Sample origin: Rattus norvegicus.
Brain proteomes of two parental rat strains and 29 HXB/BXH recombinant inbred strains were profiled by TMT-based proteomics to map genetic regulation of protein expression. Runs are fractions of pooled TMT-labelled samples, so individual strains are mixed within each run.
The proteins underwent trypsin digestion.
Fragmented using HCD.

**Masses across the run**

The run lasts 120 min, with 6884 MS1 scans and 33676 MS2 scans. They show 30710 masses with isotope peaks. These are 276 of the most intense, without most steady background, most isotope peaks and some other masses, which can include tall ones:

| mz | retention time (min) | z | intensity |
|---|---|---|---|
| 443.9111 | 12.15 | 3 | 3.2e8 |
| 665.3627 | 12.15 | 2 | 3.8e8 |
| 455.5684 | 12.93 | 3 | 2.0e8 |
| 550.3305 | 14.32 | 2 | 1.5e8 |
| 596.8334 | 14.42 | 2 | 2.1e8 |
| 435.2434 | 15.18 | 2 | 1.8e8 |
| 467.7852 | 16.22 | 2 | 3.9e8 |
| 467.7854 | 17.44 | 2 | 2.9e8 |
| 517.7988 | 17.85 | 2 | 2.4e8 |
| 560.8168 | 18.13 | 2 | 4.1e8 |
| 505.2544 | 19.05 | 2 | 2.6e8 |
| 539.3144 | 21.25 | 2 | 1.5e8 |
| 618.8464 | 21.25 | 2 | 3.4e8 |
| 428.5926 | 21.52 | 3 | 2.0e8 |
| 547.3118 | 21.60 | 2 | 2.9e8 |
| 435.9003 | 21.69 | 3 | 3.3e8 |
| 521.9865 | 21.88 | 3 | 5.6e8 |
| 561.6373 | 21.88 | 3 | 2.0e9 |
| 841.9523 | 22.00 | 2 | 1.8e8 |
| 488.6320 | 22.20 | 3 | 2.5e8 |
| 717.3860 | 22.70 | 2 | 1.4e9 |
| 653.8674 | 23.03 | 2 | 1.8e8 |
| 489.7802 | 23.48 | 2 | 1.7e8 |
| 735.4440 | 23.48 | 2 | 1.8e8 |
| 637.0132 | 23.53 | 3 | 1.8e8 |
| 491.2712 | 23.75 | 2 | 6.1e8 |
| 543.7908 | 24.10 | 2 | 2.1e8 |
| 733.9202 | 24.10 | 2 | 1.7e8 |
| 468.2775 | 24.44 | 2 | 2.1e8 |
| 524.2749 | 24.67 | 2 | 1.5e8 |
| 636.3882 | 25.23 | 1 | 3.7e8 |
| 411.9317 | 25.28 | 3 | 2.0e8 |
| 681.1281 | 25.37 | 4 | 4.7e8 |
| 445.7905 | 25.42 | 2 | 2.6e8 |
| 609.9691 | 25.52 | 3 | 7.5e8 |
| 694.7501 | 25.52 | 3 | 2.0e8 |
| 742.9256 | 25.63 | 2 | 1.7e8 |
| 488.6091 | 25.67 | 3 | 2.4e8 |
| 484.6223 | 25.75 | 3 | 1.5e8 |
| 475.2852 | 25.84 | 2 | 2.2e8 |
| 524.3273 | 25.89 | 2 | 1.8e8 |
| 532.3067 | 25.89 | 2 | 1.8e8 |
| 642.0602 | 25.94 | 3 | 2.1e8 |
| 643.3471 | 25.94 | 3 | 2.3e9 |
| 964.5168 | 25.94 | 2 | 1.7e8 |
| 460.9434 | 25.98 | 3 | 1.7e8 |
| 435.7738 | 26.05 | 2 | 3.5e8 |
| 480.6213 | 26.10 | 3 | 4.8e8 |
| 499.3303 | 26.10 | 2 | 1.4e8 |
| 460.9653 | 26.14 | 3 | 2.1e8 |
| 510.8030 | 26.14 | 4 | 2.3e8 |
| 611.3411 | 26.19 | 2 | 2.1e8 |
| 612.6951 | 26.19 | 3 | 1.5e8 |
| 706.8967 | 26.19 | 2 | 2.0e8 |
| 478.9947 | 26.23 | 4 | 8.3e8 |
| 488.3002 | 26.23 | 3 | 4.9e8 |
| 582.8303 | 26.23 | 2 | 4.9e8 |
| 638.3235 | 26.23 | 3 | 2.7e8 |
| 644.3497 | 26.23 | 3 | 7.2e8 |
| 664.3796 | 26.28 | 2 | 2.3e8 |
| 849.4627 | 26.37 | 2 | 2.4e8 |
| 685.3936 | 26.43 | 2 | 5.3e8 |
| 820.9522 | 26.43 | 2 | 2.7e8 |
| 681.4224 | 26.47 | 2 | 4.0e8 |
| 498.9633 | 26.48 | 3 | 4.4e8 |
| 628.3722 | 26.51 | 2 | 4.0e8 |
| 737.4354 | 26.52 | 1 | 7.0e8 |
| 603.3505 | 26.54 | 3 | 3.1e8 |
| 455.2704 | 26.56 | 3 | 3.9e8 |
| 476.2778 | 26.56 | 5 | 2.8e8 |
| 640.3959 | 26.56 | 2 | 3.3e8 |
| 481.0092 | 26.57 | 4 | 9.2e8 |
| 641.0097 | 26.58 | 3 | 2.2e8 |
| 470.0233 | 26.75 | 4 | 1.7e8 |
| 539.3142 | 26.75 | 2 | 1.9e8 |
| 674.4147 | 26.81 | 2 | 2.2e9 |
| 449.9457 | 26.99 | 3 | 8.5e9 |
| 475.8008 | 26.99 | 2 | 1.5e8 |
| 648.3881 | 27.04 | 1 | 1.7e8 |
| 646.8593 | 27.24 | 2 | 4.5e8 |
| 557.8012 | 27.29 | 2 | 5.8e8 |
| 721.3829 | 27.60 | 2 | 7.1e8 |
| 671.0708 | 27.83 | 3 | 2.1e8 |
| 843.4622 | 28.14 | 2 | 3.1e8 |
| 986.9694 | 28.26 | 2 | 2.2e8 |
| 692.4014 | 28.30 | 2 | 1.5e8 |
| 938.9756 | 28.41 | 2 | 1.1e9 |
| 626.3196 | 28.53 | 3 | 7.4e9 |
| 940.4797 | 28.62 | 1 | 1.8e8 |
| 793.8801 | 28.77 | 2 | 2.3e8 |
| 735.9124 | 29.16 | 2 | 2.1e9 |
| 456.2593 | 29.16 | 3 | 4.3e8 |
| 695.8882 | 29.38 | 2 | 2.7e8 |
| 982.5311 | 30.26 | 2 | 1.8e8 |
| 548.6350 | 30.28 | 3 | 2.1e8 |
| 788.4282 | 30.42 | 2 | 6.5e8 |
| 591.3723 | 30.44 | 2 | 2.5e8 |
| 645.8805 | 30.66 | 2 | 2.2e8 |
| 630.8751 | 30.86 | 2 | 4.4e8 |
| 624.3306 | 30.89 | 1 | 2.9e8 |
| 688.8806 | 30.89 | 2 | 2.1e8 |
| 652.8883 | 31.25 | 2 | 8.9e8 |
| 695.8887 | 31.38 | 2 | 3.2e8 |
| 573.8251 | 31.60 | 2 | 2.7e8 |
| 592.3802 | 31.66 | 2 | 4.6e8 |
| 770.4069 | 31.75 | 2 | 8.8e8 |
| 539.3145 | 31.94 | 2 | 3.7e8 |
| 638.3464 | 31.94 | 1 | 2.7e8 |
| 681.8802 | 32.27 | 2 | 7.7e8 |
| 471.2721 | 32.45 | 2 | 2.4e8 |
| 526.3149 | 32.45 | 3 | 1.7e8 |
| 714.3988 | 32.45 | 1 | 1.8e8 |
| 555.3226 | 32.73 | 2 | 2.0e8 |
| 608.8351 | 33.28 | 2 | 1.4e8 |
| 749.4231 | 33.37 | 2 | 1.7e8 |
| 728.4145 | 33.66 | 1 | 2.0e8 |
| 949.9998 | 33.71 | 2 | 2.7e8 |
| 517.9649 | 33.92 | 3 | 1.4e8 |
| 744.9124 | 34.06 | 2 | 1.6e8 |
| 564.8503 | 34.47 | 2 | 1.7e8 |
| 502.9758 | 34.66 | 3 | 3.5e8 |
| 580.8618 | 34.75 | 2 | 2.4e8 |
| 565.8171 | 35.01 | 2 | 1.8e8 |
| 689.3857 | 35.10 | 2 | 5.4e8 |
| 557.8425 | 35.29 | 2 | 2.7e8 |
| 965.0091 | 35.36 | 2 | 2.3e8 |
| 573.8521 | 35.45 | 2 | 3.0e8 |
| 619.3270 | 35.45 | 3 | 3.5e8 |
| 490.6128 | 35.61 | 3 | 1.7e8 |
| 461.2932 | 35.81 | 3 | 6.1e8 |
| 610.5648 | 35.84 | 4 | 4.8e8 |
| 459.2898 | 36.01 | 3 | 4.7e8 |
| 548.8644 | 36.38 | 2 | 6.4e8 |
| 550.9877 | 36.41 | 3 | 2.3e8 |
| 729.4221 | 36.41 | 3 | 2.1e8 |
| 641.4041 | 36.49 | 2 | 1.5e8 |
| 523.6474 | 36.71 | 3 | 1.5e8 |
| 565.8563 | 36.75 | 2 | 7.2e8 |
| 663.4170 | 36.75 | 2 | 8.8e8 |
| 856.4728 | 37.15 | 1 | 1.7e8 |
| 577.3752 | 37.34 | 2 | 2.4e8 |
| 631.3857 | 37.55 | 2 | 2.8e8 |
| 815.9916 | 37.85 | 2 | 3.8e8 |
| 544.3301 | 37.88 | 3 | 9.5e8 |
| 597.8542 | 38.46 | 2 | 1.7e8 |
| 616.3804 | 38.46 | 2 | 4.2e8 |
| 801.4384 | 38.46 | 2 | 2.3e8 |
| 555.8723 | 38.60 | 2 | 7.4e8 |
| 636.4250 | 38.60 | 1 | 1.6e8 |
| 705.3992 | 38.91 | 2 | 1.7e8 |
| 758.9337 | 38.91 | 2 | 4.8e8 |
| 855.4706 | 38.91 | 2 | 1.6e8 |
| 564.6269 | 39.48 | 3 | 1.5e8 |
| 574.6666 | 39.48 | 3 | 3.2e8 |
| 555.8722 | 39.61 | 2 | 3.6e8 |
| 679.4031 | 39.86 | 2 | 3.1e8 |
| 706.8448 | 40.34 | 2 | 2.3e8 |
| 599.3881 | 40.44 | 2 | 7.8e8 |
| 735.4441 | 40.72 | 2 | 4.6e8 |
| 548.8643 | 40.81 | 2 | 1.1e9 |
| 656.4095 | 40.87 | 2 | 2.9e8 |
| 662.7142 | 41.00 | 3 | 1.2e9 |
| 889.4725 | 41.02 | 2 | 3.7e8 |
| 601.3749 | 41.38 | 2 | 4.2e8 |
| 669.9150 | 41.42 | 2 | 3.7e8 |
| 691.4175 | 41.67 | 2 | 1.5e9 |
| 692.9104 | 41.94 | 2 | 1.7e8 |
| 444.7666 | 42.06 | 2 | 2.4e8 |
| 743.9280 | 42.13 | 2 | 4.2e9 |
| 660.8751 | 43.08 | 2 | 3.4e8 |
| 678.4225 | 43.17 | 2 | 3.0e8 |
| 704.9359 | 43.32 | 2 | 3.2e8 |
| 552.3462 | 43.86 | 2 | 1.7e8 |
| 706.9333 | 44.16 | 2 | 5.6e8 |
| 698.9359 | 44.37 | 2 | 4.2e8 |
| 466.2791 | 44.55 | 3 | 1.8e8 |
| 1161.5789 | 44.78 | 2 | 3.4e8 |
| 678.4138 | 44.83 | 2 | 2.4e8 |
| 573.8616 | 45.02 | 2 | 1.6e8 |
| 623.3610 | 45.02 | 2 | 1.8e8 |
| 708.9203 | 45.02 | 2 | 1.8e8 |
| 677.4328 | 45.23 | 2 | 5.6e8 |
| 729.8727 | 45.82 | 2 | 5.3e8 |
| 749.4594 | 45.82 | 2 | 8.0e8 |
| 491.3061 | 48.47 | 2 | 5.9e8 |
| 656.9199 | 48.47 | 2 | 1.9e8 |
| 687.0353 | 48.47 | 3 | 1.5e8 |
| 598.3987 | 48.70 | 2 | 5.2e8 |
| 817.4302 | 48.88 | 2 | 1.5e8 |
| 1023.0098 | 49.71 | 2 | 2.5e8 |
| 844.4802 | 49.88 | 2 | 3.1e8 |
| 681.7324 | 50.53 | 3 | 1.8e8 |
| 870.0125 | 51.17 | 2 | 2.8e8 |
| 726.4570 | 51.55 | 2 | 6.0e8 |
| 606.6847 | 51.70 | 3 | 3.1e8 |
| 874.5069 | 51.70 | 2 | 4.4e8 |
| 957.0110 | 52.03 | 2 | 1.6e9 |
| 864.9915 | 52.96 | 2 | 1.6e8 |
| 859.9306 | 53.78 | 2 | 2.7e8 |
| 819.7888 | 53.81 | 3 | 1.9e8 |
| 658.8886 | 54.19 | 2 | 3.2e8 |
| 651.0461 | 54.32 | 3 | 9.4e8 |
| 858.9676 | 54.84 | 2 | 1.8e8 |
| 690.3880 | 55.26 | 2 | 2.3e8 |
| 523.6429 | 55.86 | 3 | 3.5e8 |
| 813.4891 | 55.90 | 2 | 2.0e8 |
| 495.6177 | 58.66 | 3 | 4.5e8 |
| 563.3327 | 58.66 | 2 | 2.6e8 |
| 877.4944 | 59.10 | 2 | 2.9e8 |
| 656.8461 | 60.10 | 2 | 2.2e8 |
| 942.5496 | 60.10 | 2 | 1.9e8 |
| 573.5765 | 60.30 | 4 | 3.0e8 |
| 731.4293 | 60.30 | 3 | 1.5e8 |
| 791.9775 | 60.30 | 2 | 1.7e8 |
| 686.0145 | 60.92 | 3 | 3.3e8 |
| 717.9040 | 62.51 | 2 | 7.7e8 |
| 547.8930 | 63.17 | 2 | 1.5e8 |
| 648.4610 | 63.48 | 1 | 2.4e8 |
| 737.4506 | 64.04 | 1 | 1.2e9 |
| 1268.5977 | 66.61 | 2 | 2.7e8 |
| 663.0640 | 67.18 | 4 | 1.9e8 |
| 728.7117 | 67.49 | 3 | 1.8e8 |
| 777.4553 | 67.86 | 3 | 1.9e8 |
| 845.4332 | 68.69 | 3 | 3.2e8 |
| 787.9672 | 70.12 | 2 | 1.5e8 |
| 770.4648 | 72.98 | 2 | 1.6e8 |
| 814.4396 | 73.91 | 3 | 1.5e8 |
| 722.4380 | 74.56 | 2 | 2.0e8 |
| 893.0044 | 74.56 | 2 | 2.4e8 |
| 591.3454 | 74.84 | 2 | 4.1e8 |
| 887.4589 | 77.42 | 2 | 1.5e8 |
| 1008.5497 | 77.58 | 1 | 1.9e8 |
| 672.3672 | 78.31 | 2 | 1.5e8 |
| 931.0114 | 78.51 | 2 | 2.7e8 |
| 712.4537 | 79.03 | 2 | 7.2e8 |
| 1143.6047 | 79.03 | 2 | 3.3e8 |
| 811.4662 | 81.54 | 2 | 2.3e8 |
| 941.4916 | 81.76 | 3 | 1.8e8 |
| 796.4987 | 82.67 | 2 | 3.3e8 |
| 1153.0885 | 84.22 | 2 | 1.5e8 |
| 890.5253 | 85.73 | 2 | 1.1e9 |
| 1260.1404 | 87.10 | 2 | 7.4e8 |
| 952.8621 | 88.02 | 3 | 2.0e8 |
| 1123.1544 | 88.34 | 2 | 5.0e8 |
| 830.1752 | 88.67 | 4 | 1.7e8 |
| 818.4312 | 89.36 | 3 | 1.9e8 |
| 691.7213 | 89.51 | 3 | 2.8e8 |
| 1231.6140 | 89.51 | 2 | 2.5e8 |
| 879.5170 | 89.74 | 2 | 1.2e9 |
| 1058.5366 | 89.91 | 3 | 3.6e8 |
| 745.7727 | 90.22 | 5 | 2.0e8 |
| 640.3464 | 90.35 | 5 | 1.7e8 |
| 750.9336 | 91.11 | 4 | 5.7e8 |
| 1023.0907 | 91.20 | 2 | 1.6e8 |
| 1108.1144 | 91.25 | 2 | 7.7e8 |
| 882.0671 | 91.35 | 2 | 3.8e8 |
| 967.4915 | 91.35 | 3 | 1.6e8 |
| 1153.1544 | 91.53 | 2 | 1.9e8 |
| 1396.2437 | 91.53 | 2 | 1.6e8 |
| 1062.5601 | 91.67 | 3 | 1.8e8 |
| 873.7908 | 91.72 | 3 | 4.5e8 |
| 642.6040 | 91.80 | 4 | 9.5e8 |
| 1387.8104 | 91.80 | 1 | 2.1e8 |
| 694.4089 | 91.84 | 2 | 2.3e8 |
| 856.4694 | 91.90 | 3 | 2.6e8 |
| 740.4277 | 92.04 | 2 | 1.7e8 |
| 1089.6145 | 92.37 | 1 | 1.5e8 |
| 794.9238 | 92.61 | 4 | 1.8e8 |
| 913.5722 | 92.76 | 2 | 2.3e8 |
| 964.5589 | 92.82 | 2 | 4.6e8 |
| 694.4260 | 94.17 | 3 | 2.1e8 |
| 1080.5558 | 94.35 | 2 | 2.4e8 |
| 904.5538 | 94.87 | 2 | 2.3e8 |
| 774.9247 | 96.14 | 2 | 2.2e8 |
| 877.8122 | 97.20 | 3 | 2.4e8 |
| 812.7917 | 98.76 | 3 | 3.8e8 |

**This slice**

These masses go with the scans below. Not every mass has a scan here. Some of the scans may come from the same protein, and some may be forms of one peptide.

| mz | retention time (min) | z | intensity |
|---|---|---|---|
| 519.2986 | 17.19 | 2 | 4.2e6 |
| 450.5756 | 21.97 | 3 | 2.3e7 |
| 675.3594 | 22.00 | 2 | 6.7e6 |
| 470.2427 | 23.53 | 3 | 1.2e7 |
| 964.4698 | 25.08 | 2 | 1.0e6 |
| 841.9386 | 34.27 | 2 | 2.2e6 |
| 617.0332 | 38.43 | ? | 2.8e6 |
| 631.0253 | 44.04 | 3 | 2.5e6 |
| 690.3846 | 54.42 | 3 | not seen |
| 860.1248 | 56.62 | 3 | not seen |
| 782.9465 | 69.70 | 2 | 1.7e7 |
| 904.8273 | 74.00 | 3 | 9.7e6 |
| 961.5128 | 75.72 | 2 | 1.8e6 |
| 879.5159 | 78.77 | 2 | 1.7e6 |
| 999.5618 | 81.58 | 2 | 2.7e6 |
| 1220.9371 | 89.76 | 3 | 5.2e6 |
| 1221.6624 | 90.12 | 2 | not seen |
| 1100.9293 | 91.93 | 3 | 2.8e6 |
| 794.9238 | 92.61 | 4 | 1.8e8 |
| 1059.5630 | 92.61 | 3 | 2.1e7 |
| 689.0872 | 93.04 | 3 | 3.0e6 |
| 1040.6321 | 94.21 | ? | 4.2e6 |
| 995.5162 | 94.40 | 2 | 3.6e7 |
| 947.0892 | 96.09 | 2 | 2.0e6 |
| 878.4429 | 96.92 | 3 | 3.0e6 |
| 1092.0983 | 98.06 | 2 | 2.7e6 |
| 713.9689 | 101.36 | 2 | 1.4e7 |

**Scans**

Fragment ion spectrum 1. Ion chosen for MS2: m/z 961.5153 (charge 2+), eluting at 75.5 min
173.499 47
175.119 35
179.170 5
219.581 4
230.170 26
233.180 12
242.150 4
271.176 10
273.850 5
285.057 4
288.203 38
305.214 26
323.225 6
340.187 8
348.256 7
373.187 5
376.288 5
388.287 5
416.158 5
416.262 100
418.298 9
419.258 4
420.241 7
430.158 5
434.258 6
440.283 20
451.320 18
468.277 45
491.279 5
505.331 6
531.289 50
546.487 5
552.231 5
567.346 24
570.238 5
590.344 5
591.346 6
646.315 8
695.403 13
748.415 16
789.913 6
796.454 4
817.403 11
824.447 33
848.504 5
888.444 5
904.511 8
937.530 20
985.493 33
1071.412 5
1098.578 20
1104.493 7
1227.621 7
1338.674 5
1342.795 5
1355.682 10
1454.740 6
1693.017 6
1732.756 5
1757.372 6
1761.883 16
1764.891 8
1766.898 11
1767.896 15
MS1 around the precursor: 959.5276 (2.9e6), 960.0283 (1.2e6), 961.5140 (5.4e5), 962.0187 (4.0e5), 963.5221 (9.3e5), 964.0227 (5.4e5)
Leading candidate: [TMTpro]-YVQELPLEDDGALR - confident, 99%
Identified fragments: y1 = 175.12; y2 = 288.20; y4 = 416.26; y5 = 531.29; y6 = 646.32; y8 = 888.44; y9 = 985.49; y10 = 1098.58; y11 = 1227.62; y12 = 1355.68; y13 = 1454.74; b1 = 468.28; b2 = 567.35; b3 = 695.40; b4 = 824.45; b5 = 937.53; y2-NH3 = 271.18; a1 = 440.28; a4 = 796.45; int. GAL = 242.15; int. ELP = 340.19; int. PLEDD = 570.24; intact tag = 305.21

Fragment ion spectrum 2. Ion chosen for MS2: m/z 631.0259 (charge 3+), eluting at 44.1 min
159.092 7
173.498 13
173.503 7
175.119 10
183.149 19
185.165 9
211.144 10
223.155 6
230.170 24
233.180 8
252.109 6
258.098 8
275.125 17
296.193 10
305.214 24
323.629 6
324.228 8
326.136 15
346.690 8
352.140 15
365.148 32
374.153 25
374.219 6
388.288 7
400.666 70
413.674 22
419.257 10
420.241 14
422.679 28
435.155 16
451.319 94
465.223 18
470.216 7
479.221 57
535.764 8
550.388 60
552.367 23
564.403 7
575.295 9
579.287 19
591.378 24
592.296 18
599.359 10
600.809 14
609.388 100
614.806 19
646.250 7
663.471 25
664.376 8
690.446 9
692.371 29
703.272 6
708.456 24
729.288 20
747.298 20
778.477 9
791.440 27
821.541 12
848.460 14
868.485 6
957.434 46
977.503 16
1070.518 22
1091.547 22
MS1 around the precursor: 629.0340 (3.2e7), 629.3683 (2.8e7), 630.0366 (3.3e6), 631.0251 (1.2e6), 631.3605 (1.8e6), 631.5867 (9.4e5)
Leading candidate: [TMTpro]-NC[Carbamidomethyl]LVGENHLVK[TMTpro] - confident, 99%
Identified fragments: y1 = 451.32; y2 = 550.39; y3 = 663.47; b1 = 419.26; b2 = 579.29; b3 = 692.37; b4 = 791.44; b5 = 848.46; b6 = 977.50; b7 = 1091.55; b8^2 = 614.81; a3 = 664.38; intact tag = 305.21

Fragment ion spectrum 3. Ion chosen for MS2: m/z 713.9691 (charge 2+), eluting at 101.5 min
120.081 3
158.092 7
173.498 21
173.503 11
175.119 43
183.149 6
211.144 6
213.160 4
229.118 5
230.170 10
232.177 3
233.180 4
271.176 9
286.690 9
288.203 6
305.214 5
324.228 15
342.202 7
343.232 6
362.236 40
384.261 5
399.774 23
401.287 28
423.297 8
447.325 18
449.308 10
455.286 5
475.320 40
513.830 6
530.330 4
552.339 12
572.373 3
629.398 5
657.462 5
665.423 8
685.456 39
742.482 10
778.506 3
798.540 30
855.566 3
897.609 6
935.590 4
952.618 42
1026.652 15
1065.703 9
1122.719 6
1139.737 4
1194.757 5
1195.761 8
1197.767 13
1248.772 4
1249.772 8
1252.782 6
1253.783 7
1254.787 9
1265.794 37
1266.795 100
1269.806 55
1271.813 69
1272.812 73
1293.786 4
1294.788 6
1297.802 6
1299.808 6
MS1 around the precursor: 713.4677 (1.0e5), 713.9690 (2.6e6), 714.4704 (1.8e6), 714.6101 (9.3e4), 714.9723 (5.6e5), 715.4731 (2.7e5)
Leading candidate: [TMTpro]-GLPILVELLR - confident, 99%
Identified fragments: y1 = 175.12; y2 = 288.20; y3 = 401.29; y4 = 530.33; y5 = 629.40; y6 = 742.48; y7 = 855.57; y8 = 952.62; y9 = 1065.70; b1 = 362.24; b2 = 475.32; b3 = 572.37; b4 = 685.46; b5 = 798.54; b6 = 897.61; b7 = 1026.65; b8 = 1139.74; y1-NH3 = 158.09; y2-NH3 = 271.18; y3-NH3 = 384.26; y8-NH3 = 935.59; a2 = 447.33; a4 = 657.46; int. LPI = 324.23; int. LVE = 342.20; int. PILV = 423.30; int. ILVE = 455.29; int. PILVE = 552.34; int. PILVEL = 665.42; intact tag = 305.21

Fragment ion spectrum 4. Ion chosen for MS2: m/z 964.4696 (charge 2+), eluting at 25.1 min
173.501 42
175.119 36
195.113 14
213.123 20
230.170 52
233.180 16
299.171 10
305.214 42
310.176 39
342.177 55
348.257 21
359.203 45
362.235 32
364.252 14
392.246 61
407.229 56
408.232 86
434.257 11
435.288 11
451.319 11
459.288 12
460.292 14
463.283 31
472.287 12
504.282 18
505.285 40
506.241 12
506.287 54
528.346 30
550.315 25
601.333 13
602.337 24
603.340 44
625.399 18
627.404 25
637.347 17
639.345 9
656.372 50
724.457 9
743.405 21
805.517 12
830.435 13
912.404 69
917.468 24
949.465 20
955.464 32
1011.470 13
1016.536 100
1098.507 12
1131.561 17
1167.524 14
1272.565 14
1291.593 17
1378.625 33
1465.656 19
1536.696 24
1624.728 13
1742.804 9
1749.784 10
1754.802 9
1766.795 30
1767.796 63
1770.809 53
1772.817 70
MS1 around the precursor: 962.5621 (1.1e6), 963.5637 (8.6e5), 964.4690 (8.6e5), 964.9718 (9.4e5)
Leading candidate: [TMTpro]-SASSC[Carbamidomethyl]DVSSSPSLPSR - confident, 99%
Identified fragments: y1 = 175.12; y3 = 359.20; y4 = 472.29; y6 = 656.37; y7 = 743.41; y8 = 830.44; y9 = 917.47; y10 = 1016.54; y11 = 1131.56; y12 = 1291.59; y13 = 1378.63; y14 = 1465.66; y15 = 1536.70; b1 = 392.25; b2 = 463.28; b3 = 550.32; b4 = 637.35; b6 = 912.40; b7 = 1011.47; b8 = 1098.51; b10 = 1272.57; y3-NH3 = 342.18; y6-NH3 = 639.35; b9-H2O = 1167.52; a1 = 364.25; a2 = 435.29; parent-H2O^2 = 955.46; intact tag = 305.21

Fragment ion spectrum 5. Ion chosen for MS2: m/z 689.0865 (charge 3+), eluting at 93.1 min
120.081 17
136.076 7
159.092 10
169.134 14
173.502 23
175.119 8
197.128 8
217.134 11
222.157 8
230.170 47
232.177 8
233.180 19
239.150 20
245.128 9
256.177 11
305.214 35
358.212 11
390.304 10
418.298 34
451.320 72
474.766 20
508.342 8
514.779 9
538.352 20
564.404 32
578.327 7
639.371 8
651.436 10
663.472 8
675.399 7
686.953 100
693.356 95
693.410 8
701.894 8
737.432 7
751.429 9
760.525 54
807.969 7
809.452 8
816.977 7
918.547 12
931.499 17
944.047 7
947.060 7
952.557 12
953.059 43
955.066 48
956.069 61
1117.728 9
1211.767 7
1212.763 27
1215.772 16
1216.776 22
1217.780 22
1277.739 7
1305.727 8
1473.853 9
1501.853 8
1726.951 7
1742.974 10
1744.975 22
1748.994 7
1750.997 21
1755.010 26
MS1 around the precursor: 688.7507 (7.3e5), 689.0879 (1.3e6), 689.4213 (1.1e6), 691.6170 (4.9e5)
Leading candidate: [TMTpro]-LC[Carbamidomethyl]DVRPFLPVLK[TMTpro] - confident, 99%
Identified fragments: y1 = 451.32; y2 = 564.40; y3 = 663.47; y4 = 760.53; y7 = 1117.73; y9^2 = 686.95; b1 = 418.30; b2 = 578.33; b3 = 693.36; b5^2 = 474.77; b8 = 1305.73; b9^2 = 701.89; b10 = 1501.85; b10^2 = 751.43; b11^2 = 807.97; b5-NH3 = 931.50; b6-NH3^2 = 514.78; a1 = 390.30; a8 = 1277.74; a10 = 1473.85; int. PV-CO = 169.13; int. PV = 197.13; int. PF-CO = 217.13; int. PF = 245.13; int. VR = 256.18; int. PFL = 358.21; immonium F = 120.08; intact tag = 305.21

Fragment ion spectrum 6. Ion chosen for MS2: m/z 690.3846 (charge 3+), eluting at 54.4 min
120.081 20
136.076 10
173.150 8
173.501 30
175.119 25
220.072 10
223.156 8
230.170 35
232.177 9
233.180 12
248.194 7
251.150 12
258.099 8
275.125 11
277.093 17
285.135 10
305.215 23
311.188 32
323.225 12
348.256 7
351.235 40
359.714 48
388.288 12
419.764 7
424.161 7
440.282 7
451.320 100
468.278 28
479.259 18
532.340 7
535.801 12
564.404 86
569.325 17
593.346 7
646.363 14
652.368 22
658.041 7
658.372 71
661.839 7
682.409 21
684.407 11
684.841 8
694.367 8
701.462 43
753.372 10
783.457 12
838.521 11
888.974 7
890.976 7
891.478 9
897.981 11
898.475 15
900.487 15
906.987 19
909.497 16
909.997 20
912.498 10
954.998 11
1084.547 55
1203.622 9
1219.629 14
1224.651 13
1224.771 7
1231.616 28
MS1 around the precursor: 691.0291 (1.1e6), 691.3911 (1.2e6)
Leading candidate: [TMTpro]-YTLTEGDFHHLK[TMTpro] - confident, 99%
Identified fragments: y1 = 451.32; y2 = 564.40; y3 = 701.46; y3^2 = 351.24; y4 = 838.52; y4^2 = 419.76; y9^2 = 694.37; b1 = 468.28; b2 = 569.33; b3 = 682.41; b4 = 783.46; b5 = 912.50; b7 = 1084.55; b8 = 1231.62; b9^2 = 684.84; b10^2 = 753.37; a1 = 440.28; a8 = 1203.62; int. HL-CO = 223.16; int. HL = 251.15; int. HH = 275.13; int. FH = 285.14; immonium F = 120.08; immonium Y = 136.08; intact tag = 305.22

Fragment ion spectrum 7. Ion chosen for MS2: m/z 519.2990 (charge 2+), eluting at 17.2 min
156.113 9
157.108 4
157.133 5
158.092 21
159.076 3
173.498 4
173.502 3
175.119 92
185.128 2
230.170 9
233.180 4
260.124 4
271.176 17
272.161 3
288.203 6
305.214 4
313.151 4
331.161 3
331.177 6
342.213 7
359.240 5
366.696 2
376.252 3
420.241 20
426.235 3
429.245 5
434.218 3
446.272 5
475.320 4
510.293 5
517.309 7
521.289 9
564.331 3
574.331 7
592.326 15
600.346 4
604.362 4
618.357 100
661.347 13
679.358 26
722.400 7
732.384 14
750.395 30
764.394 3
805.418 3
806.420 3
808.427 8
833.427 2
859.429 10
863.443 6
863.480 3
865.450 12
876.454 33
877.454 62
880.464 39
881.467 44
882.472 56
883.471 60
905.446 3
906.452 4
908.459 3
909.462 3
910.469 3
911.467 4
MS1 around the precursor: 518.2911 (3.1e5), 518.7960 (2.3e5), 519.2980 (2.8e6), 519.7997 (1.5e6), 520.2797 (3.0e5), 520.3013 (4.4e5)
Leading candidate: [TMTpro]-DTASALR - confident, 99%
Identified fragments: y1 = 175.12; y2 = 288.20; y3 = 359.24; y4 = 446.27; y5 = 517.31; y6 = 618.36; b1 = 420.24; b2 = 521.29; b3 = 592.33; b4 = 679.36; b5 = 750.40; b6 = 863.48; y1-H2O = 157.11; y1-NH3 = 158.09; y2-NH3 = 271.18; y3-NH3 = 342.21; y4-NH3 = 429.25; y6-H2O = 600.35; b4-H2O = 661.35; b5-H2O = 732.38; a3 = 564.33; a5 = 722.40; parent-H2O^2 = 510.29; int. AL-CO = 157.13; int. AS = 159.08; int. AL = 185.13; int. TAS = 260.12; int. SAL = 272.16; int. TASA = 331.16; intact tag = 305.21

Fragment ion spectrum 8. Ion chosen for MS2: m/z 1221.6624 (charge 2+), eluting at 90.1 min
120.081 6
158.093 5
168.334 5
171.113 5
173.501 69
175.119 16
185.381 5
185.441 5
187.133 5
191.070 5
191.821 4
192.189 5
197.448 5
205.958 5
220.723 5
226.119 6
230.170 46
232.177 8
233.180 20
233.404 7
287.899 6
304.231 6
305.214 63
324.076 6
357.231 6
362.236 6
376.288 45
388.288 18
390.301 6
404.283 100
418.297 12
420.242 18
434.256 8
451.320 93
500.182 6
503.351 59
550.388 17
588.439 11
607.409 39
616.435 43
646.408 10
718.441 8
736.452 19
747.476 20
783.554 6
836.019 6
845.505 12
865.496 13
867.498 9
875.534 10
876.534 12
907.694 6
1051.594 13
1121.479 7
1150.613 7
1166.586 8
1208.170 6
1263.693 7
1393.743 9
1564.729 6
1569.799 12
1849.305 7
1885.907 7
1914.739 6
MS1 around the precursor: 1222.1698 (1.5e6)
Leading candidate: [TMTpro]-VVLMQC[Carbamidomethyl]NIESVEEGVK[TMTpro] - confident, 99%
Identified fragments: y1 = 451.32; y2 = 550.39; y3 = 607.41; y4 = 736.45; y5 = 865.50; y7 = 1051.59; b1 = 404.28; b2 = 503.35; b3 = 616.44; b4 = 747.48; b5 = 875.53; y4-H2O = 718.44; a1 = 376.29; a3 = 588.44; intact tag = 305.21

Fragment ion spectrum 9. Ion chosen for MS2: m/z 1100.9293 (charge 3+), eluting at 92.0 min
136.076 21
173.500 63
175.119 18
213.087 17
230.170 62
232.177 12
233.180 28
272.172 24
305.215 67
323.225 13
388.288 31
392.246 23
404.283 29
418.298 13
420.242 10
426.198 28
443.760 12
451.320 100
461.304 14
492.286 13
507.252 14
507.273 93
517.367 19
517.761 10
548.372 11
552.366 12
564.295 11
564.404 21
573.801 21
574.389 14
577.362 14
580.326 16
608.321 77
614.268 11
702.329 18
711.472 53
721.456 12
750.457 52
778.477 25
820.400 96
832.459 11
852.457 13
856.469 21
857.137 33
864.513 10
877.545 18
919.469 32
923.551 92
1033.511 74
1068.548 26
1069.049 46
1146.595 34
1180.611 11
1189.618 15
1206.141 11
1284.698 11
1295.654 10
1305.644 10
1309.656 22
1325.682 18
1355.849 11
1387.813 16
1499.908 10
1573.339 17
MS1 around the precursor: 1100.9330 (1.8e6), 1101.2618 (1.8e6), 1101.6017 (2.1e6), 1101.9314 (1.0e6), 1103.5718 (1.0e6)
Leading candidate: [TMTpro]-SDTPDVNIYYTLDGSK[TMTpro]PDFLK[TMTpro] - confident, 99%
Identified fragments: y1 = 451.32; y2 = 564.40; y3 = 711.47; y5 = 923.55; y6 = 1355.85; y8 = 1499.91; y8^2 = 750.46; y10^2 = 864.51; b1 = 392.25; b2 = 507.27; b3 = 608.32; b5 = 820.40; b6 = 919.47; b7 = 1033.51; b8 = 1146.60; b9 = 1309.66; b16^2 = 1189.62; b18^2 = 1295.65; b16-H2O^2 = 1180.61; a3 = 580.33; int. PD = 213.09; int. PDVN = 426.20; int. GSK[TMTpro] = 577.36; immonium Y = 136.08; intact tag = 305.22
Probably co-isolated: [TMTpro]-GVLFGVPGAFTPGC[Carbamidomethyl]SK[TMTpro], charge 2, m/z 1101.61; its peaks: b2 = 461.30; b3 = 574.39; b4 = 721.46; b5 = 778.48; y5 = 852.46; b6 = 877.55; y10 = 1325.68

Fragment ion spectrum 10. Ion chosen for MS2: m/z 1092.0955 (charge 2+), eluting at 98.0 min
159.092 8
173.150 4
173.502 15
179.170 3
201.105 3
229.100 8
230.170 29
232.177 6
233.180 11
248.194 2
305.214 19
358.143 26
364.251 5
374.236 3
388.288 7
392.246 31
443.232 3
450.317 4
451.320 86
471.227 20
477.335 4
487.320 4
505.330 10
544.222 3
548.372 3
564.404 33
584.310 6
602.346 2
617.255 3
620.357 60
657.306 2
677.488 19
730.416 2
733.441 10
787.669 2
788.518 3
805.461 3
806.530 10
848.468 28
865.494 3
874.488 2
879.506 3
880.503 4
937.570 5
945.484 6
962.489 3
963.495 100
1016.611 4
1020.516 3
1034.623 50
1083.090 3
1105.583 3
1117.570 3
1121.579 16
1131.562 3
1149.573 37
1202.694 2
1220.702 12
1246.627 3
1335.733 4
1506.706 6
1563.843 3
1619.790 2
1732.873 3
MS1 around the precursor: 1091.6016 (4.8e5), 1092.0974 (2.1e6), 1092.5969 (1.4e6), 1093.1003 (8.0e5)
Leading candidate: [TMTpro]-SLDLDDWPMELIK[TMTpro] - confident, 99%
Identified fragments: y1 = 451.32; y2 = 564.40; y3 = 677.49; y4 = 806.53; y5 = 937.57; y6 = 1034.62; y7 = 1220.70; y8 = 1335.73; y10 = 1563.84; b1 = 392.25; b2 = 505.33; b3 = 620.36; b4 = 733.44; b5 = 848.47; b6 = 963.50; b7 = 1149.57; b8 = 1246.63; b10 = 1506.71; b11 = 1619.79; b12 = 1732.87; y4-H2O = 788.52; y6-H2O = 1016.61; y7-H2O = 1202.69; b2-H2O = 487.32; b3-H2O = 602.35; b6-H2O = 945.48; b7-H2O = 1131.56; a1 = 364.25; a2 = 477.34; a7 = 1121.58; parent-H2O^2 = 1083.09; int. PM-CO = 201.11; int. PM = 229.10; int. PME = 358.14; int. PMEL = 471.23; int. WPME = 544.22; int. PMELI = 584.31; immonium W = 159.09; intact tag = 305.21

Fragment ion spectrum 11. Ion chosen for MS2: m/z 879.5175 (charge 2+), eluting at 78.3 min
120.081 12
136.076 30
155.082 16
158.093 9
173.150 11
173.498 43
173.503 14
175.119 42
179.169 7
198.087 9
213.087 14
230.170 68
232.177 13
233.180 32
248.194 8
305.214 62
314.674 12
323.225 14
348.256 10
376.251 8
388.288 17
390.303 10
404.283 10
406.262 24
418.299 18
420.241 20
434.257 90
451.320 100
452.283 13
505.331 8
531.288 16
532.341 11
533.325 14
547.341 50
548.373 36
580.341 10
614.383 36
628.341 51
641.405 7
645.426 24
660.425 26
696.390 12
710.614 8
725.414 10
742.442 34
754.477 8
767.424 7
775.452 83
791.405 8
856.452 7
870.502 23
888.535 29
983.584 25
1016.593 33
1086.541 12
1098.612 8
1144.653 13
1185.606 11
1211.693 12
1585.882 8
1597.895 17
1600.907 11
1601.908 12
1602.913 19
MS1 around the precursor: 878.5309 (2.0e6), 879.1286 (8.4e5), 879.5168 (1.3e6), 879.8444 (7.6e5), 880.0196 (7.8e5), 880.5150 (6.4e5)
Leading candidate: [TMTpro]-EIIDLQQYK[TMTpro] - confident, 99%
Identified fragments: y1 = 451.32; y2 = 614.38; y3 = 742.44; y4 = 870.50; y5 = 983.58; y6 = 1098.61; y7 = 1211.69; b1 = 434.26; b2 = 547.34; b3 = 660.43; b4 = 775.45; b5 = 888.54; b6 = 1016.59; b7 = 1144.65; y3-NH3 = 725.41; a1 = 406.26; immonium Y = 136.08; intact tag = 305.21

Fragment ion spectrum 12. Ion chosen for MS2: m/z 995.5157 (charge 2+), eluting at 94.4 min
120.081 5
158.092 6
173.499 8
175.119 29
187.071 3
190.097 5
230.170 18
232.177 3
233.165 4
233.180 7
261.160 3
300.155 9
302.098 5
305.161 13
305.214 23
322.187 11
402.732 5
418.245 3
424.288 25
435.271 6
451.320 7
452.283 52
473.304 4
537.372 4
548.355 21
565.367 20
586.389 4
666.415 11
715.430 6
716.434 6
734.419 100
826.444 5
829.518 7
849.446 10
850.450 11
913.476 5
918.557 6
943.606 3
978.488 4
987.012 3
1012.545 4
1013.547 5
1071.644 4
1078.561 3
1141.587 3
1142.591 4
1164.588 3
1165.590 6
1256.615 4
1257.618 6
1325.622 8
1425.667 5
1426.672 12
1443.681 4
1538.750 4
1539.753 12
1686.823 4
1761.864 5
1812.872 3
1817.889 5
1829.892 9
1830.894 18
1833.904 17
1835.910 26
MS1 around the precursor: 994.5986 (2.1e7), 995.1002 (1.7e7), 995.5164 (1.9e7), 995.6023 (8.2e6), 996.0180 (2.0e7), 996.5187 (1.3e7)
Leading candidate: [TMTpro]-FLTC[Carbamidomethyl]SVEDGELIFR - confident, 99%
Identified fragments: y1 = 175.12; y2 = 322.19; y3 = 435.27; y4 = 548.36; y6 = 734.42; y7 = 849.45; y8 = 978.49; y10 = 1164.59; y12 = 1425.67; y13 = 1538.75; b1 = 452.28; b2 = 565.37; b3 = 666.42; b4 = 826.44; b5 = 913.48; b6 = 1012.55; b7 = 1141.59; b8 = 1256.62; y1-NH3 = 158.09; y2-NH3 = 305.16; y3-NH3 = 418.25; a1 = 424.29; a2 = 537.37; parent-NH3^2 = 987.01; int. GE = 187.07; int. IF-CO = 233.17; int. IF = 261.16; int. GEL = 300.16; int. EDG = 302.10; immonium F = 120.08; intact tag = 305.21; y7 iso1 = 850.45; b6 iso1 = 1013.55; b7 iso1 = 1142.59

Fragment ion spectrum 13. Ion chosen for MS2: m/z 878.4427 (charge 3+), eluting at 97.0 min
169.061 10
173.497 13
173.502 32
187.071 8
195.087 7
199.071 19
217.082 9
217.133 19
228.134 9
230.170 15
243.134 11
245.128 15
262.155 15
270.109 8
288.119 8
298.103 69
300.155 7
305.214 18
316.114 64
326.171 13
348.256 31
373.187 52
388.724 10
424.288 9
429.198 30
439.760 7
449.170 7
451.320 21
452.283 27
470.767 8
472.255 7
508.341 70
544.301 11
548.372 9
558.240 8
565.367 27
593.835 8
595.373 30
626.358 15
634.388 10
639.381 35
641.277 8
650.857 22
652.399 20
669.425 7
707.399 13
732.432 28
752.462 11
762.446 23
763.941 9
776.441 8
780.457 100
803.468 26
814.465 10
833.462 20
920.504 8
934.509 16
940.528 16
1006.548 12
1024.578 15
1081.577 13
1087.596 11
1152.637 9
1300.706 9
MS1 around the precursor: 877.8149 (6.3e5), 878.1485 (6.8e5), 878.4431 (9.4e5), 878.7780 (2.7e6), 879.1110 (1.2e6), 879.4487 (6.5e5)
Leading candidate: [Acetyl]-GSELETAM[Oxidation]ETLINVFHAHSGK[TMTpro] - confident, 99%
Identified fragments: y1 = 451.32; y2 = 508.34; y3 = 595.37; y4 = 732.43; y5 = 803.47; y6 = 940.53; y6^2 = 470.77; y7 = 1087.60; y7^2 = 544.30; y8^2 = 593.84; y9 = 1300.71; y9^2 = 650.86; y10^2 = 707.40; y11^2 = 763.94; y12^2 = 814.47; b2 = 187.07; b3 = 316.11; b4 = 429.20; b5 = 558.24; b2-H2O = 169.06; b3-H2O = 298.10; b6-H2O = 641.28; a3 = 288.12; int. SE-H2O = 199.07; int. SE = 217.08; int. IN = 228.13; int. EL = 243.13; int. ETAM[Oxidation] = 449.17; intact tag = 305.21
Probably co-isolated: [TMTpro]-FLSQPFQVAEVFTGHMGK[TMTpro], charge 3, m/z 877.81; its peaks: b2 = 565.37; y3 = 639.38; b3 = 652.40; y4 = 776.44; b4 = 780.46; y5 = 833.46; y6 = 934.51; b6 = 1024.58; y7 = 1081.58; b7 = 1152.64

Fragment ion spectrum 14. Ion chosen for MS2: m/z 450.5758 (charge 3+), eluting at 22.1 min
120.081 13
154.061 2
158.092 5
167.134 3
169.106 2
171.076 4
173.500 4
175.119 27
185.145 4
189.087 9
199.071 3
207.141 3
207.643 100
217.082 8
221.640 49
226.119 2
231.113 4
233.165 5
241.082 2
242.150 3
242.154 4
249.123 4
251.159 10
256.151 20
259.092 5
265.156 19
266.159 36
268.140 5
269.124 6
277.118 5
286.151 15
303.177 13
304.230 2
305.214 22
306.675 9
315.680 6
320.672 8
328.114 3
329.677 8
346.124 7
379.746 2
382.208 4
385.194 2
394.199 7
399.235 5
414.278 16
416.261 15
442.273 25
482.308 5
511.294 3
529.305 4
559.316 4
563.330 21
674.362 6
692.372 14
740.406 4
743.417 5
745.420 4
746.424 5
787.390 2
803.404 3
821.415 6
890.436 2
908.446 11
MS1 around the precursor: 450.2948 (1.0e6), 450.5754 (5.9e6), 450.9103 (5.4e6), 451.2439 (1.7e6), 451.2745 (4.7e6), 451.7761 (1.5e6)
Leading candidate: [TMTpro]-HSEEFLQR - confident, 99%
Identified fragments: y1 = 175.12; y2 = 303.18; y3 = 416.26; y4 = 563.33; y5 = 692.37; y6 = 821.42; y7 = 908.45; b1 = 442.27; b1^2 = 221.64; b2 = 529.31; b2^2 = 265.16; b3^2 = 329.68; b4 = 787.39; b4^2 = 394.20; y1-NH3 = 158.09; y2-NH3 = 286.15; y3-NH3 = 399.24; y5-H2O = 674.36; y6-H2O = 803.40; y7-H2O = 890.44; b2-H2O = 511.29; b2-H2O^2 = 256.15; b3-H2O^2 = 320.67; b4-H2O^2 = 385.19; a1 = 414.28; int. SE-CO = 189.09; int. SE-H2O = 199.07; int. SE = 217.08; int. EE-H2O = 241.08; int. LQ = 242.15; int. EF-CO = 249.12; int. EE = 259.09; int. EF = 277.12; int. SEE-H2O = 328.11; int. SEE = 346.12; immonium F = 120.08; intact tag = 305.21

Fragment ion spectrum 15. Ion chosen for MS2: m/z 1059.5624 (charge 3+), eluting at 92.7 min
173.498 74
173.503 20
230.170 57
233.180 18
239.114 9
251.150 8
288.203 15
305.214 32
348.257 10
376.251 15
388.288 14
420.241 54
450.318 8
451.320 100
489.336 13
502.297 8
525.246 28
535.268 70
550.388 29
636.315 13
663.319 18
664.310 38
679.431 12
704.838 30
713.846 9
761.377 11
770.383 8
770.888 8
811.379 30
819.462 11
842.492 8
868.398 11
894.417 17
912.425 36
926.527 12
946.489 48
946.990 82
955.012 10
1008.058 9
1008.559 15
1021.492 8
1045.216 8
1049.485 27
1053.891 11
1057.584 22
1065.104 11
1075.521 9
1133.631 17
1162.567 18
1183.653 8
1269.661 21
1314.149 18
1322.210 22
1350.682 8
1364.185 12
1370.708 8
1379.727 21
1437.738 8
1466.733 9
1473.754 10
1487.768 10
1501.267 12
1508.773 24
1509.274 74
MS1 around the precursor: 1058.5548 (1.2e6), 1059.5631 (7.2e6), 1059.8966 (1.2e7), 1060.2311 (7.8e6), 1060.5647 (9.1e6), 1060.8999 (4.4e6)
Leading candidate: [TMTpro]-DDEFTHLYTLIVRPDNTYEVK[TMTpro] - confident, 99%
Identified fragments: y1 = 451.32; y2 = 550.39; y3 = 679.43; y4 = 842.49; y6 = 1057.58; y8 = 1269.66; y11^2 = 819.46; y13^2 = 926.53; y14^2 = 1008.06; y17^2 = 1183.65; b1 = 420.24; b2 = 535.27; b3 = 664.31; b4 = 811.38; b5 = 912.43; b6 = 1049.49; b6^2 = 525.25; b7 = 1162.57; b8^2 = 663.32; b9^2 = 713.85; b10^2 = 770.38; b19^2 = 1314.15; y20-NH3^2 = 1370.71; b5-H2O = 894.42; b9-H2O^2 = 704.84; b10-H2O^2 = 761.38; a3 = 636.32; a6 = 1021.49; parent-NH3^3 = 1053.89; int. TH = 239.11; int. HL = 251.15; intact tag = 305.21; b10^2 iso1 = 770.89; y14^2 iso1 = 1008.56

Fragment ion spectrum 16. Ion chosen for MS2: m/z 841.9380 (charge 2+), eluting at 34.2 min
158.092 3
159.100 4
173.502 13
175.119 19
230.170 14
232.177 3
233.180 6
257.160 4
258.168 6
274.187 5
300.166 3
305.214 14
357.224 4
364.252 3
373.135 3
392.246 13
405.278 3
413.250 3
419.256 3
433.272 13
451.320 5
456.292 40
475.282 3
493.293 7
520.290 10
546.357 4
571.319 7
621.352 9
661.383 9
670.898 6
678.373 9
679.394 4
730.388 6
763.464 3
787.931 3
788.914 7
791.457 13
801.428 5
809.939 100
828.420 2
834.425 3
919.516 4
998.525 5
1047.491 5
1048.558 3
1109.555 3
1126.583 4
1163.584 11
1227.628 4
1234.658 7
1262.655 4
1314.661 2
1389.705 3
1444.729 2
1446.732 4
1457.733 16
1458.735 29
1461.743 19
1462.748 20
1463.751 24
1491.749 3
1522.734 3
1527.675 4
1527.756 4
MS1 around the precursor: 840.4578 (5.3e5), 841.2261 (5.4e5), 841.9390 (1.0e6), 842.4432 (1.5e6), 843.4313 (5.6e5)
Leading candidate: [TMTpro]-STQGLQEDVM[Oxidation]VR - confident, 99%
Identified fragments: y1 = 175.12; y2 = 274.19; y4 = 520.29; b1 = 392.25; b2 = 493.29; b3 = 621.35; b4 = 678.37; b5 = 791.46; b6 = 919.52; b7 = 1048.56; b8 = 1163.58; b9 = 1262.66; y1-NH3 = 158.09; y2-NH3 = 257.16; y3-CH4SO = 357.22; y4-CH4SO = 456.29; y5-CH4SO = 571.32; y7-CH4SO = 828.42; y9-CH4SO = 998.53; y10-CH4SO = 1126.58; y11-CH4SO = 1227.63; b2-H2O = 475.28; a1 = 364.25; a5 = 763.46; a9 = 1234.66; parent-CH4SO^2 = 809.94; int. QED = 373.14; intact tag = 305.21

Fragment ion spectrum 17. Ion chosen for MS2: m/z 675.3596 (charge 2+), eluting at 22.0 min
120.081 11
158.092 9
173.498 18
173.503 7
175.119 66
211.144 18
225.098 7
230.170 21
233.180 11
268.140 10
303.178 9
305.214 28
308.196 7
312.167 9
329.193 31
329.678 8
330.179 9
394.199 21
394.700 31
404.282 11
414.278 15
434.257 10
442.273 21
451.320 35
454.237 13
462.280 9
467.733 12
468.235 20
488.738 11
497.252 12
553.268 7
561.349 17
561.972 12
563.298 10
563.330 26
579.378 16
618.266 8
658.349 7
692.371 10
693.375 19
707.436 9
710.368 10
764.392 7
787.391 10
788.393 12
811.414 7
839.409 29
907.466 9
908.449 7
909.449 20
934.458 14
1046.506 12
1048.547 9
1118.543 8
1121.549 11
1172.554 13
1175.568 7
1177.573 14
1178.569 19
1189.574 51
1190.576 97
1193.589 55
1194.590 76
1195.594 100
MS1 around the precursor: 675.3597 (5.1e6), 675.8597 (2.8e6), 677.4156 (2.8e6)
Same neutral mass as scan 14, in a different charge state and at about the same time. Shared peaks include that scan's b1, b4, b4^2, y1, y2, y4, y5 and y7.
Leading candidate: [TMTpro]-HSEEFLQR - confident, 98%
Identified fragments: y1 = 175.12; y2 = 303.18; y4 = 563.33; y5 = 692.37; y7 = 908.45; b1 = 442.27; b3 = 658.35; b4 = 787.39; b4^2 = 394.20; b5 = 934.46; b5^2 = 467.73; y1-NH3 = 158.09; a1 = 414.28; immonium F = 120.08; intact tag = 305.21

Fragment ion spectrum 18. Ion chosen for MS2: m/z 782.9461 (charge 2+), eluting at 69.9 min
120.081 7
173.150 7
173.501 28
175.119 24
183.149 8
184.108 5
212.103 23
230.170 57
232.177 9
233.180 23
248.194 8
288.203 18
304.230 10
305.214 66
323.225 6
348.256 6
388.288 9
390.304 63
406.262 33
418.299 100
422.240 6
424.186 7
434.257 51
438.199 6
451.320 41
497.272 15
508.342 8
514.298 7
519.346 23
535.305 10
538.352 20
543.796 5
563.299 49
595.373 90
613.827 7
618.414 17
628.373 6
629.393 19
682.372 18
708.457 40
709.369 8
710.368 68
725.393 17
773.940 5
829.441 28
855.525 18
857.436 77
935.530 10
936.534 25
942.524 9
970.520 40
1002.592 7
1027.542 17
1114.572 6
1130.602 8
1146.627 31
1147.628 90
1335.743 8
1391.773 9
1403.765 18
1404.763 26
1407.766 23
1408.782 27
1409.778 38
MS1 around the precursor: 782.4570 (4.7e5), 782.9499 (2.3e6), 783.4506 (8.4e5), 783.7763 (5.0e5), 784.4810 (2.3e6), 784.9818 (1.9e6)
Leading candidate: [TMTpro]-EEFFIGSK[TMTpro] - confident, 99%
Identified fragments: y1 = 451.32; y2 = 538.35; y3 = 595.37; y4 = 708.46; y5 = 855.53; y6 = 1002.59; b1 = 434.26; b2 = 563.30; b3 = 710.37; b4 = 857.44; b5 = 970.52; b6 = 1027.54; b7 = 1114.57; a1 = 406.26; a2 = 535.31; a3 = 682.37; a4 = 829.44; a5 = 942.52; parent-H2O^2 = 773.94; int. EFF = 424.19; immonium F = 120.08; intact tag = 305.21

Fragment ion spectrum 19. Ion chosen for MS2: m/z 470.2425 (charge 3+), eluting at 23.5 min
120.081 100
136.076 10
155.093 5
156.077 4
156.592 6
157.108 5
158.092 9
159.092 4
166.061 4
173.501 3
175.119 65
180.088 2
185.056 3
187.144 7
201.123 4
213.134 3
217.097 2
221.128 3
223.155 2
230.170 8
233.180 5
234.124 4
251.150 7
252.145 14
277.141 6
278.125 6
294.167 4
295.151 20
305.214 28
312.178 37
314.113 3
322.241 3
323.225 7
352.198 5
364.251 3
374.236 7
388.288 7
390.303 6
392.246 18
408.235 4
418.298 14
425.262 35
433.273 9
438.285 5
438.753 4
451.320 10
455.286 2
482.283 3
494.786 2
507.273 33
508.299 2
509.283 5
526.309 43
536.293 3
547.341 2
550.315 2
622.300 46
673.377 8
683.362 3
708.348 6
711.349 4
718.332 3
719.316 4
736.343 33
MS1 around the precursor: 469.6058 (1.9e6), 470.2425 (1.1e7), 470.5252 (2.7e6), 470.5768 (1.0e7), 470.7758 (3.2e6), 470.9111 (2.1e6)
Leading candidate: [TMTpro]-SDDNFTIHR - confident, 99%
Identified fragments: y1 = 175.12; y2 = 312.18; y2^2 = 156.59; y3 = 425.26; y3^2 = 213.13; y4 = 526.31; y5 = 673.38; b1 = 392.25; b2 = 507.27; b3 = 622.30; b4 = 736.34; y1-H2O = 157.11; y1-NH3 = 158.09; y2-H2O = 294.17; y2-NH3 = 295.15; y3-NH3 = 408.24; y4-H2O = 508.30; y4-NH3 = 509.28; b4-H2O = 718.33; b4-NH3 = 719.32; a1 = 364.25; a4 = 708.35; int. IH-CO = 223.16; int. IH = 251.15; int. TIH = 352.20; immonium F = 120.08; intact tag = 305.21

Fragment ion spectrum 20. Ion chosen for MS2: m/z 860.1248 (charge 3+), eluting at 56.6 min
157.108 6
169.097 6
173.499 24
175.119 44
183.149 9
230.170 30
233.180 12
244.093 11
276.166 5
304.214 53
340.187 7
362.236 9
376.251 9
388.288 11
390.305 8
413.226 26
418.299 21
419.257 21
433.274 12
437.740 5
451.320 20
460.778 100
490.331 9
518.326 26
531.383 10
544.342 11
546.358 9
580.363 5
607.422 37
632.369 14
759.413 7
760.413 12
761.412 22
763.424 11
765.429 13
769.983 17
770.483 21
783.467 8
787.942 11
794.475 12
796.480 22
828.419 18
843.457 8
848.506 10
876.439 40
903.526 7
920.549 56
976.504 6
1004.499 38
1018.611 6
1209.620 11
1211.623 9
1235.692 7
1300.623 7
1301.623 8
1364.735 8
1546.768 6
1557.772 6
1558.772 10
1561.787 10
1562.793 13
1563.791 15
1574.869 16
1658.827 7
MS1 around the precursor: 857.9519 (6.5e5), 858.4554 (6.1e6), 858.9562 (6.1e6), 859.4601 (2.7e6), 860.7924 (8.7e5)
Leading candidate: [TMTpro]-GGVNEDQPLESLDPTDK[TMTpro]R - confident, 99%
Identified fragments: y1 = 175.12; y2 = 607.42; y2^2 = 304.21; y5 = 920.55; y5^2 = 460.78; y8 = 1235.69; y9 = 1364.74; y11 = 1574.87; y11^2 = 787.94; b1 = 362.24; b2 = 419.26; b3 = 518.33; b4 = 632.37; b5 = 761.41; b6 = 876.44; b7 = 1004.50; b13 = 1658.83; y1-H2O = 157.11; y5-NH3 = 903.53; y12-NH3^2 = 843.46; a3 = 490.33; a7 = 976.50; int. NE = 244.09; int. PLE = 340.19

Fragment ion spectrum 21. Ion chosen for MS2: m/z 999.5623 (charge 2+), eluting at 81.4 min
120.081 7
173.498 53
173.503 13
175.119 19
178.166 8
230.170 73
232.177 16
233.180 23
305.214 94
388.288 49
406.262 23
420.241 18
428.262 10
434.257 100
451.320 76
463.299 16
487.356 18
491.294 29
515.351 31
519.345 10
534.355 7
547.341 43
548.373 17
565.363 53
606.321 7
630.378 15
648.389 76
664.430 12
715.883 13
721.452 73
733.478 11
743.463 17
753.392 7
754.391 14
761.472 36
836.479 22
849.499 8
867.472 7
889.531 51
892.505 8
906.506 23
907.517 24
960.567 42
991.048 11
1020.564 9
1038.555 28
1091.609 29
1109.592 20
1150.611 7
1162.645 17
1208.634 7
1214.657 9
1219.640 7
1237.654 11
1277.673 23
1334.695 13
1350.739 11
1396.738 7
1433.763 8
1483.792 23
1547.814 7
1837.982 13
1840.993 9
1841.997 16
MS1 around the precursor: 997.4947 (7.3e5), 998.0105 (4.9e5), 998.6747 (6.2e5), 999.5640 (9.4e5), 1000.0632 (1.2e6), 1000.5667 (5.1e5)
Leading candidate: [TMTpro]-ELTLQAMADGVNK[TMTpro] - confident, 99%
Identified fragments: y1 = 451.32; y2 = 565.36; y3 = 664.43; y4 = 721.45; y5 = 836.48; y6 = 907.52; y7 = 1038.56; y8 = 1109.59; y9 = 1237.65; y10 = 1350.74; b1 = 434.26; b2 = 547.34; b3 = 648.39; b4 = 761.47; b5 = 889.53; b6 = 960.57; b7 = 1091.61; b8 = 1162.65; b9 = 1277.67; b10 = 1334.70; b11 = 1433.76; b12 = 1547.81; y9-H2O = 1219.64; b3-H2O = 630.38; b4-H2O = 743.46; a1 = 406.26; a2 = 519.35; a4 = 733.48; parent-NH3^2 = 991.05; intact tag = 305.21

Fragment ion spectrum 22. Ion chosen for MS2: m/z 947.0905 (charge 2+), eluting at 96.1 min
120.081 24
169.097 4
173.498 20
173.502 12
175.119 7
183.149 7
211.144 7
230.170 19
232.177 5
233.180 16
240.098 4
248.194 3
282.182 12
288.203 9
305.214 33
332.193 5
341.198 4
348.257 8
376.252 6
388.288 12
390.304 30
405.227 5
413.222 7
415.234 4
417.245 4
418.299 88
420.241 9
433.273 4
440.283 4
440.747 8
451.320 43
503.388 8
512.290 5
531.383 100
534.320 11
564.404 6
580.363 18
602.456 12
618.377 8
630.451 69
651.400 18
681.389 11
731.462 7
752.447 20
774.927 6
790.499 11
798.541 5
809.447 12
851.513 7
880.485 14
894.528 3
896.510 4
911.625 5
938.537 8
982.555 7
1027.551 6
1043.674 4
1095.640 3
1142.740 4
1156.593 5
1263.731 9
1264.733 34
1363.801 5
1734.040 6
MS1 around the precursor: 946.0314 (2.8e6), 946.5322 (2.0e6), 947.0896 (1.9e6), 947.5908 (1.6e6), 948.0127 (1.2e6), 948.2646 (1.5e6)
Leading candidate: [TMTpro]-ILVPALMVTAEK[TMTpro] - confident, 99%
Identified fragments: y1 = 451.32; y2 = 580.36; y3 = 651.40; y4 = 752.45; y5 = 851.51; y6 = 982.56; y7 = 1095.64; y9 = 1263.73; b1 = 418.30; b2 = 531.38; b3 = 630.45; b5 = 798.54; b6 = 911.63; a1 = 390.30; a2 = 503.39; a3 = 602.46; int. PA = 169.10; int. PAL = 282.18; int. PALM = 413.22; int. PALMV = 512.29; intact tag = 305.21

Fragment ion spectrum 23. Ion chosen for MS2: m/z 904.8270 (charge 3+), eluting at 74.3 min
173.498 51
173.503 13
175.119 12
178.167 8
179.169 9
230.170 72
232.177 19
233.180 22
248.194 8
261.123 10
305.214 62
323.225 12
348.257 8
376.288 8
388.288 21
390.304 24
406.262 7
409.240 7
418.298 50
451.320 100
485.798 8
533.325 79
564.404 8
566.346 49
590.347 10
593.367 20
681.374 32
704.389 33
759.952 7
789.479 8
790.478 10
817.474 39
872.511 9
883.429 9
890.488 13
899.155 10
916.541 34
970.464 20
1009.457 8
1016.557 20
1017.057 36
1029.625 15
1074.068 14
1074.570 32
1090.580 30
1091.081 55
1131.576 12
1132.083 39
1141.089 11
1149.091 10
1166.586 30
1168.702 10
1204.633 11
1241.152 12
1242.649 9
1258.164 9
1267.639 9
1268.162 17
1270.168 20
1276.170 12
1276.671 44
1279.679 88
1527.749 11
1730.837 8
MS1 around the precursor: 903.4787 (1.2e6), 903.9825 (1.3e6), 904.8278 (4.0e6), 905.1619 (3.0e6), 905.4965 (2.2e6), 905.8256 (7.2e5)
Leading candidate: [TMTpro]-IDGNLVIRPYTPVSSDDDK[TMTpro] - confident, 99%
Identified fragments: y1 = 451.32; y2 = 566.35; y3 = 681.37; y5 = 883.43; y6 = 970.46; y8 = 1166.59; y9 = 1267.64; y11 = 1527.75; y17^2 = 1090.58; b1 = 418.30; b2 = 533.33; b3 = 590.35; b4 = 704.39; b5 = 817.47; b6 = 916.54; b7 = 1029.63; b8^2 = 593.37; b16^2 = 1016.56; b17^2 = 1074.07; b18^2 = 1131.58; b8-NH3 = 1168.70; a1 = 390.30; a5 = 789.48; parent-NH3^3 = 899.16; int. PY = 261.12; intact tag = 305.21; b16^2 iso1 = 1017.06; b17^2 iso1 = 1074.57; y17^2 iso1 = 1091.08

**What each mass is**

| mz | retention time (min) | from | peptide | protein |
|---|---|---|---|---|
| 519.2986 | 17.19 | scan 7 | [TMTpro]-DTASALR | Ephx2 |
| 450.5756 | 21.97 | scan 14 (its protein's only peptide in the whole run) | [TMTpro]-HSEEFLQR | Timm29 (rests on one peptide) |
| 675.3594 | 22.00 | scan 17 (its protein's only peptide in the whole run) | [TMTpro]-HSEEFLQR | Timm29 (rests on one peptide) |
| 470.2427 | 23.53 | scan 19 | [TMTpro]-SDDNFTIHR | Vwa5al1 |
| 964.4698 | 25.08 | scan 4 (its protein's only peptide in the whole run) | [TMTpro]-SASSC[Carbamidomethyl]DVSSSPSLPSR | Depdc5 (rests on one peptide) |
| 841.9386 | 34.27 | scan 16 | [TMTpro]-STQGLQEDVM[Oxidation]VR | Akap5 |
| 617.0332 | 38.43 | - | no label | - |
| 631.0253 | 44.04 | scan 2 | [TMTpro]-NC[Carbamidomethyl]LVGENHLVK[TMTpro] | Tyrosine-protein kinase (Q2PYT3) |
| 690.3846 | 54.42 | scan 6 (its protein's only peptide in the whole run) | [TMTpro]-YTLTEGDFHHLK[TMTpro] | Cbarp (rests on one peptide) |
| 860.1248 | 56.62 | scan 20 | [TMTpro]-GGVNEDQPLESLDPTDK[TMTpro]R | Gprin3 |
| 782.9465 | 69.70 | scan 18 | [TMTpro]-EEFFIGSK[TMTpro] | Cp |
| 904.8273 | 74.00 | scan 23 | [TMTpro]-IDGNLVIRPYTPVSSDDDK[TMTpro] | Cyb5r3 |
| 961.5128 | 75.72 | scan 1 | [TMTpro]-YVQELPLEDDGALR | Vwa5al1 |
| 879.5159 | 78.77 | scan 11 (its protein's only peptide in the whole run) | [TMTpro]-EIIDLQQYK[TMTpro] | Vav3 (rests on one peptide) |
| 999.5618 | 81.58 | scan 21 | [TMTpro]-ELTLQAMADGVNK[TMTpro] | Pcsk2 |
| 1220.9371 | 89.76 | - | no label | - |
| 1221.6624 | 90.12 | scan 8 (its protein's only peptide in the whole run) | [TMTpro]-VVLMQC[Carbamidomethyl]NIESVEEGVK[TMTpro] | Nrbp1 (rests on one peptide) |
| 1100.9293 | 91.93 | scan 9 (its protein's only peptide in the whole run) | [TMTpro]-SDTPDVNIYYTLDGSK[TMTpro]PDFLK[TMTpro] | Dzank1 (rests on one peptide) |
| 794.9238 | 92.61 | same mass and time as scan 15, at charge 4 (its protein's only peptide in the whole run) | [TMTpro]-DDEFTHLYTLIVRPDNTYEVK[TMTpro] | Calr (rests on one peptide) |
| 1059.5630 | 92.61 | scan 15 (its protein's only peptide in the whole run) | [TMTpro]-DDEFTHLYTLIVRPDNTYEVK[TMTpro] | Calr (rests on one peptide) |
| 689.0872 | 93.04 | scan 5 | [TMTpro]-LC[Carbamidomethyl]DVRPFLPVLK[TMTpro] | Pik3cb |
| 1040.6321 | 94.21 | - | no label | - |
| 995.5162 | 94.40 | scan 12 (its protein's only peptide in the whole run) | [TMTpro]-FLTC[Carbamidomethyl]SVEDGELIFR | Phyhip (rests on one peptide) |
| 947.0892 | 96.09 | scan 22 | [TMTpro]-ILVPALMVTAEK[TMTpro] | Ephx2 |
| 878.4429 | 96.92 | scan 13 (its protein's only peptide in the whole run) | [Acetyl]-GSELETAM[Oxidation]ETLINVFHAHSGK[TMTpro] | S100a1 (rests on one peptide) |
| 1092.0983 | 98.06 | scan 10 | [TMTpro]-SLDLDDWPMELIK[TMTpro] | Agap1 |
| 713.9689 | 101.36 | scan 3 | [TMTpro]-GLPILVELLR | Pkp4 |

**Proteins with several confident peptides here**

- Scans 1 and 19: 2 peptides of von Willebrand factor A domain-containing protein 5A (Vwa5al1, D4A1U8). These scans cover residues 246-259 and 656-664 of its 915 residues.
- Scans 7 and 22: 2 peptides of Bifunctional epoxide hydrolase 2 (Ephx2, P80299). These scans cover residues 205-211 and 483-494 of its 554 residues.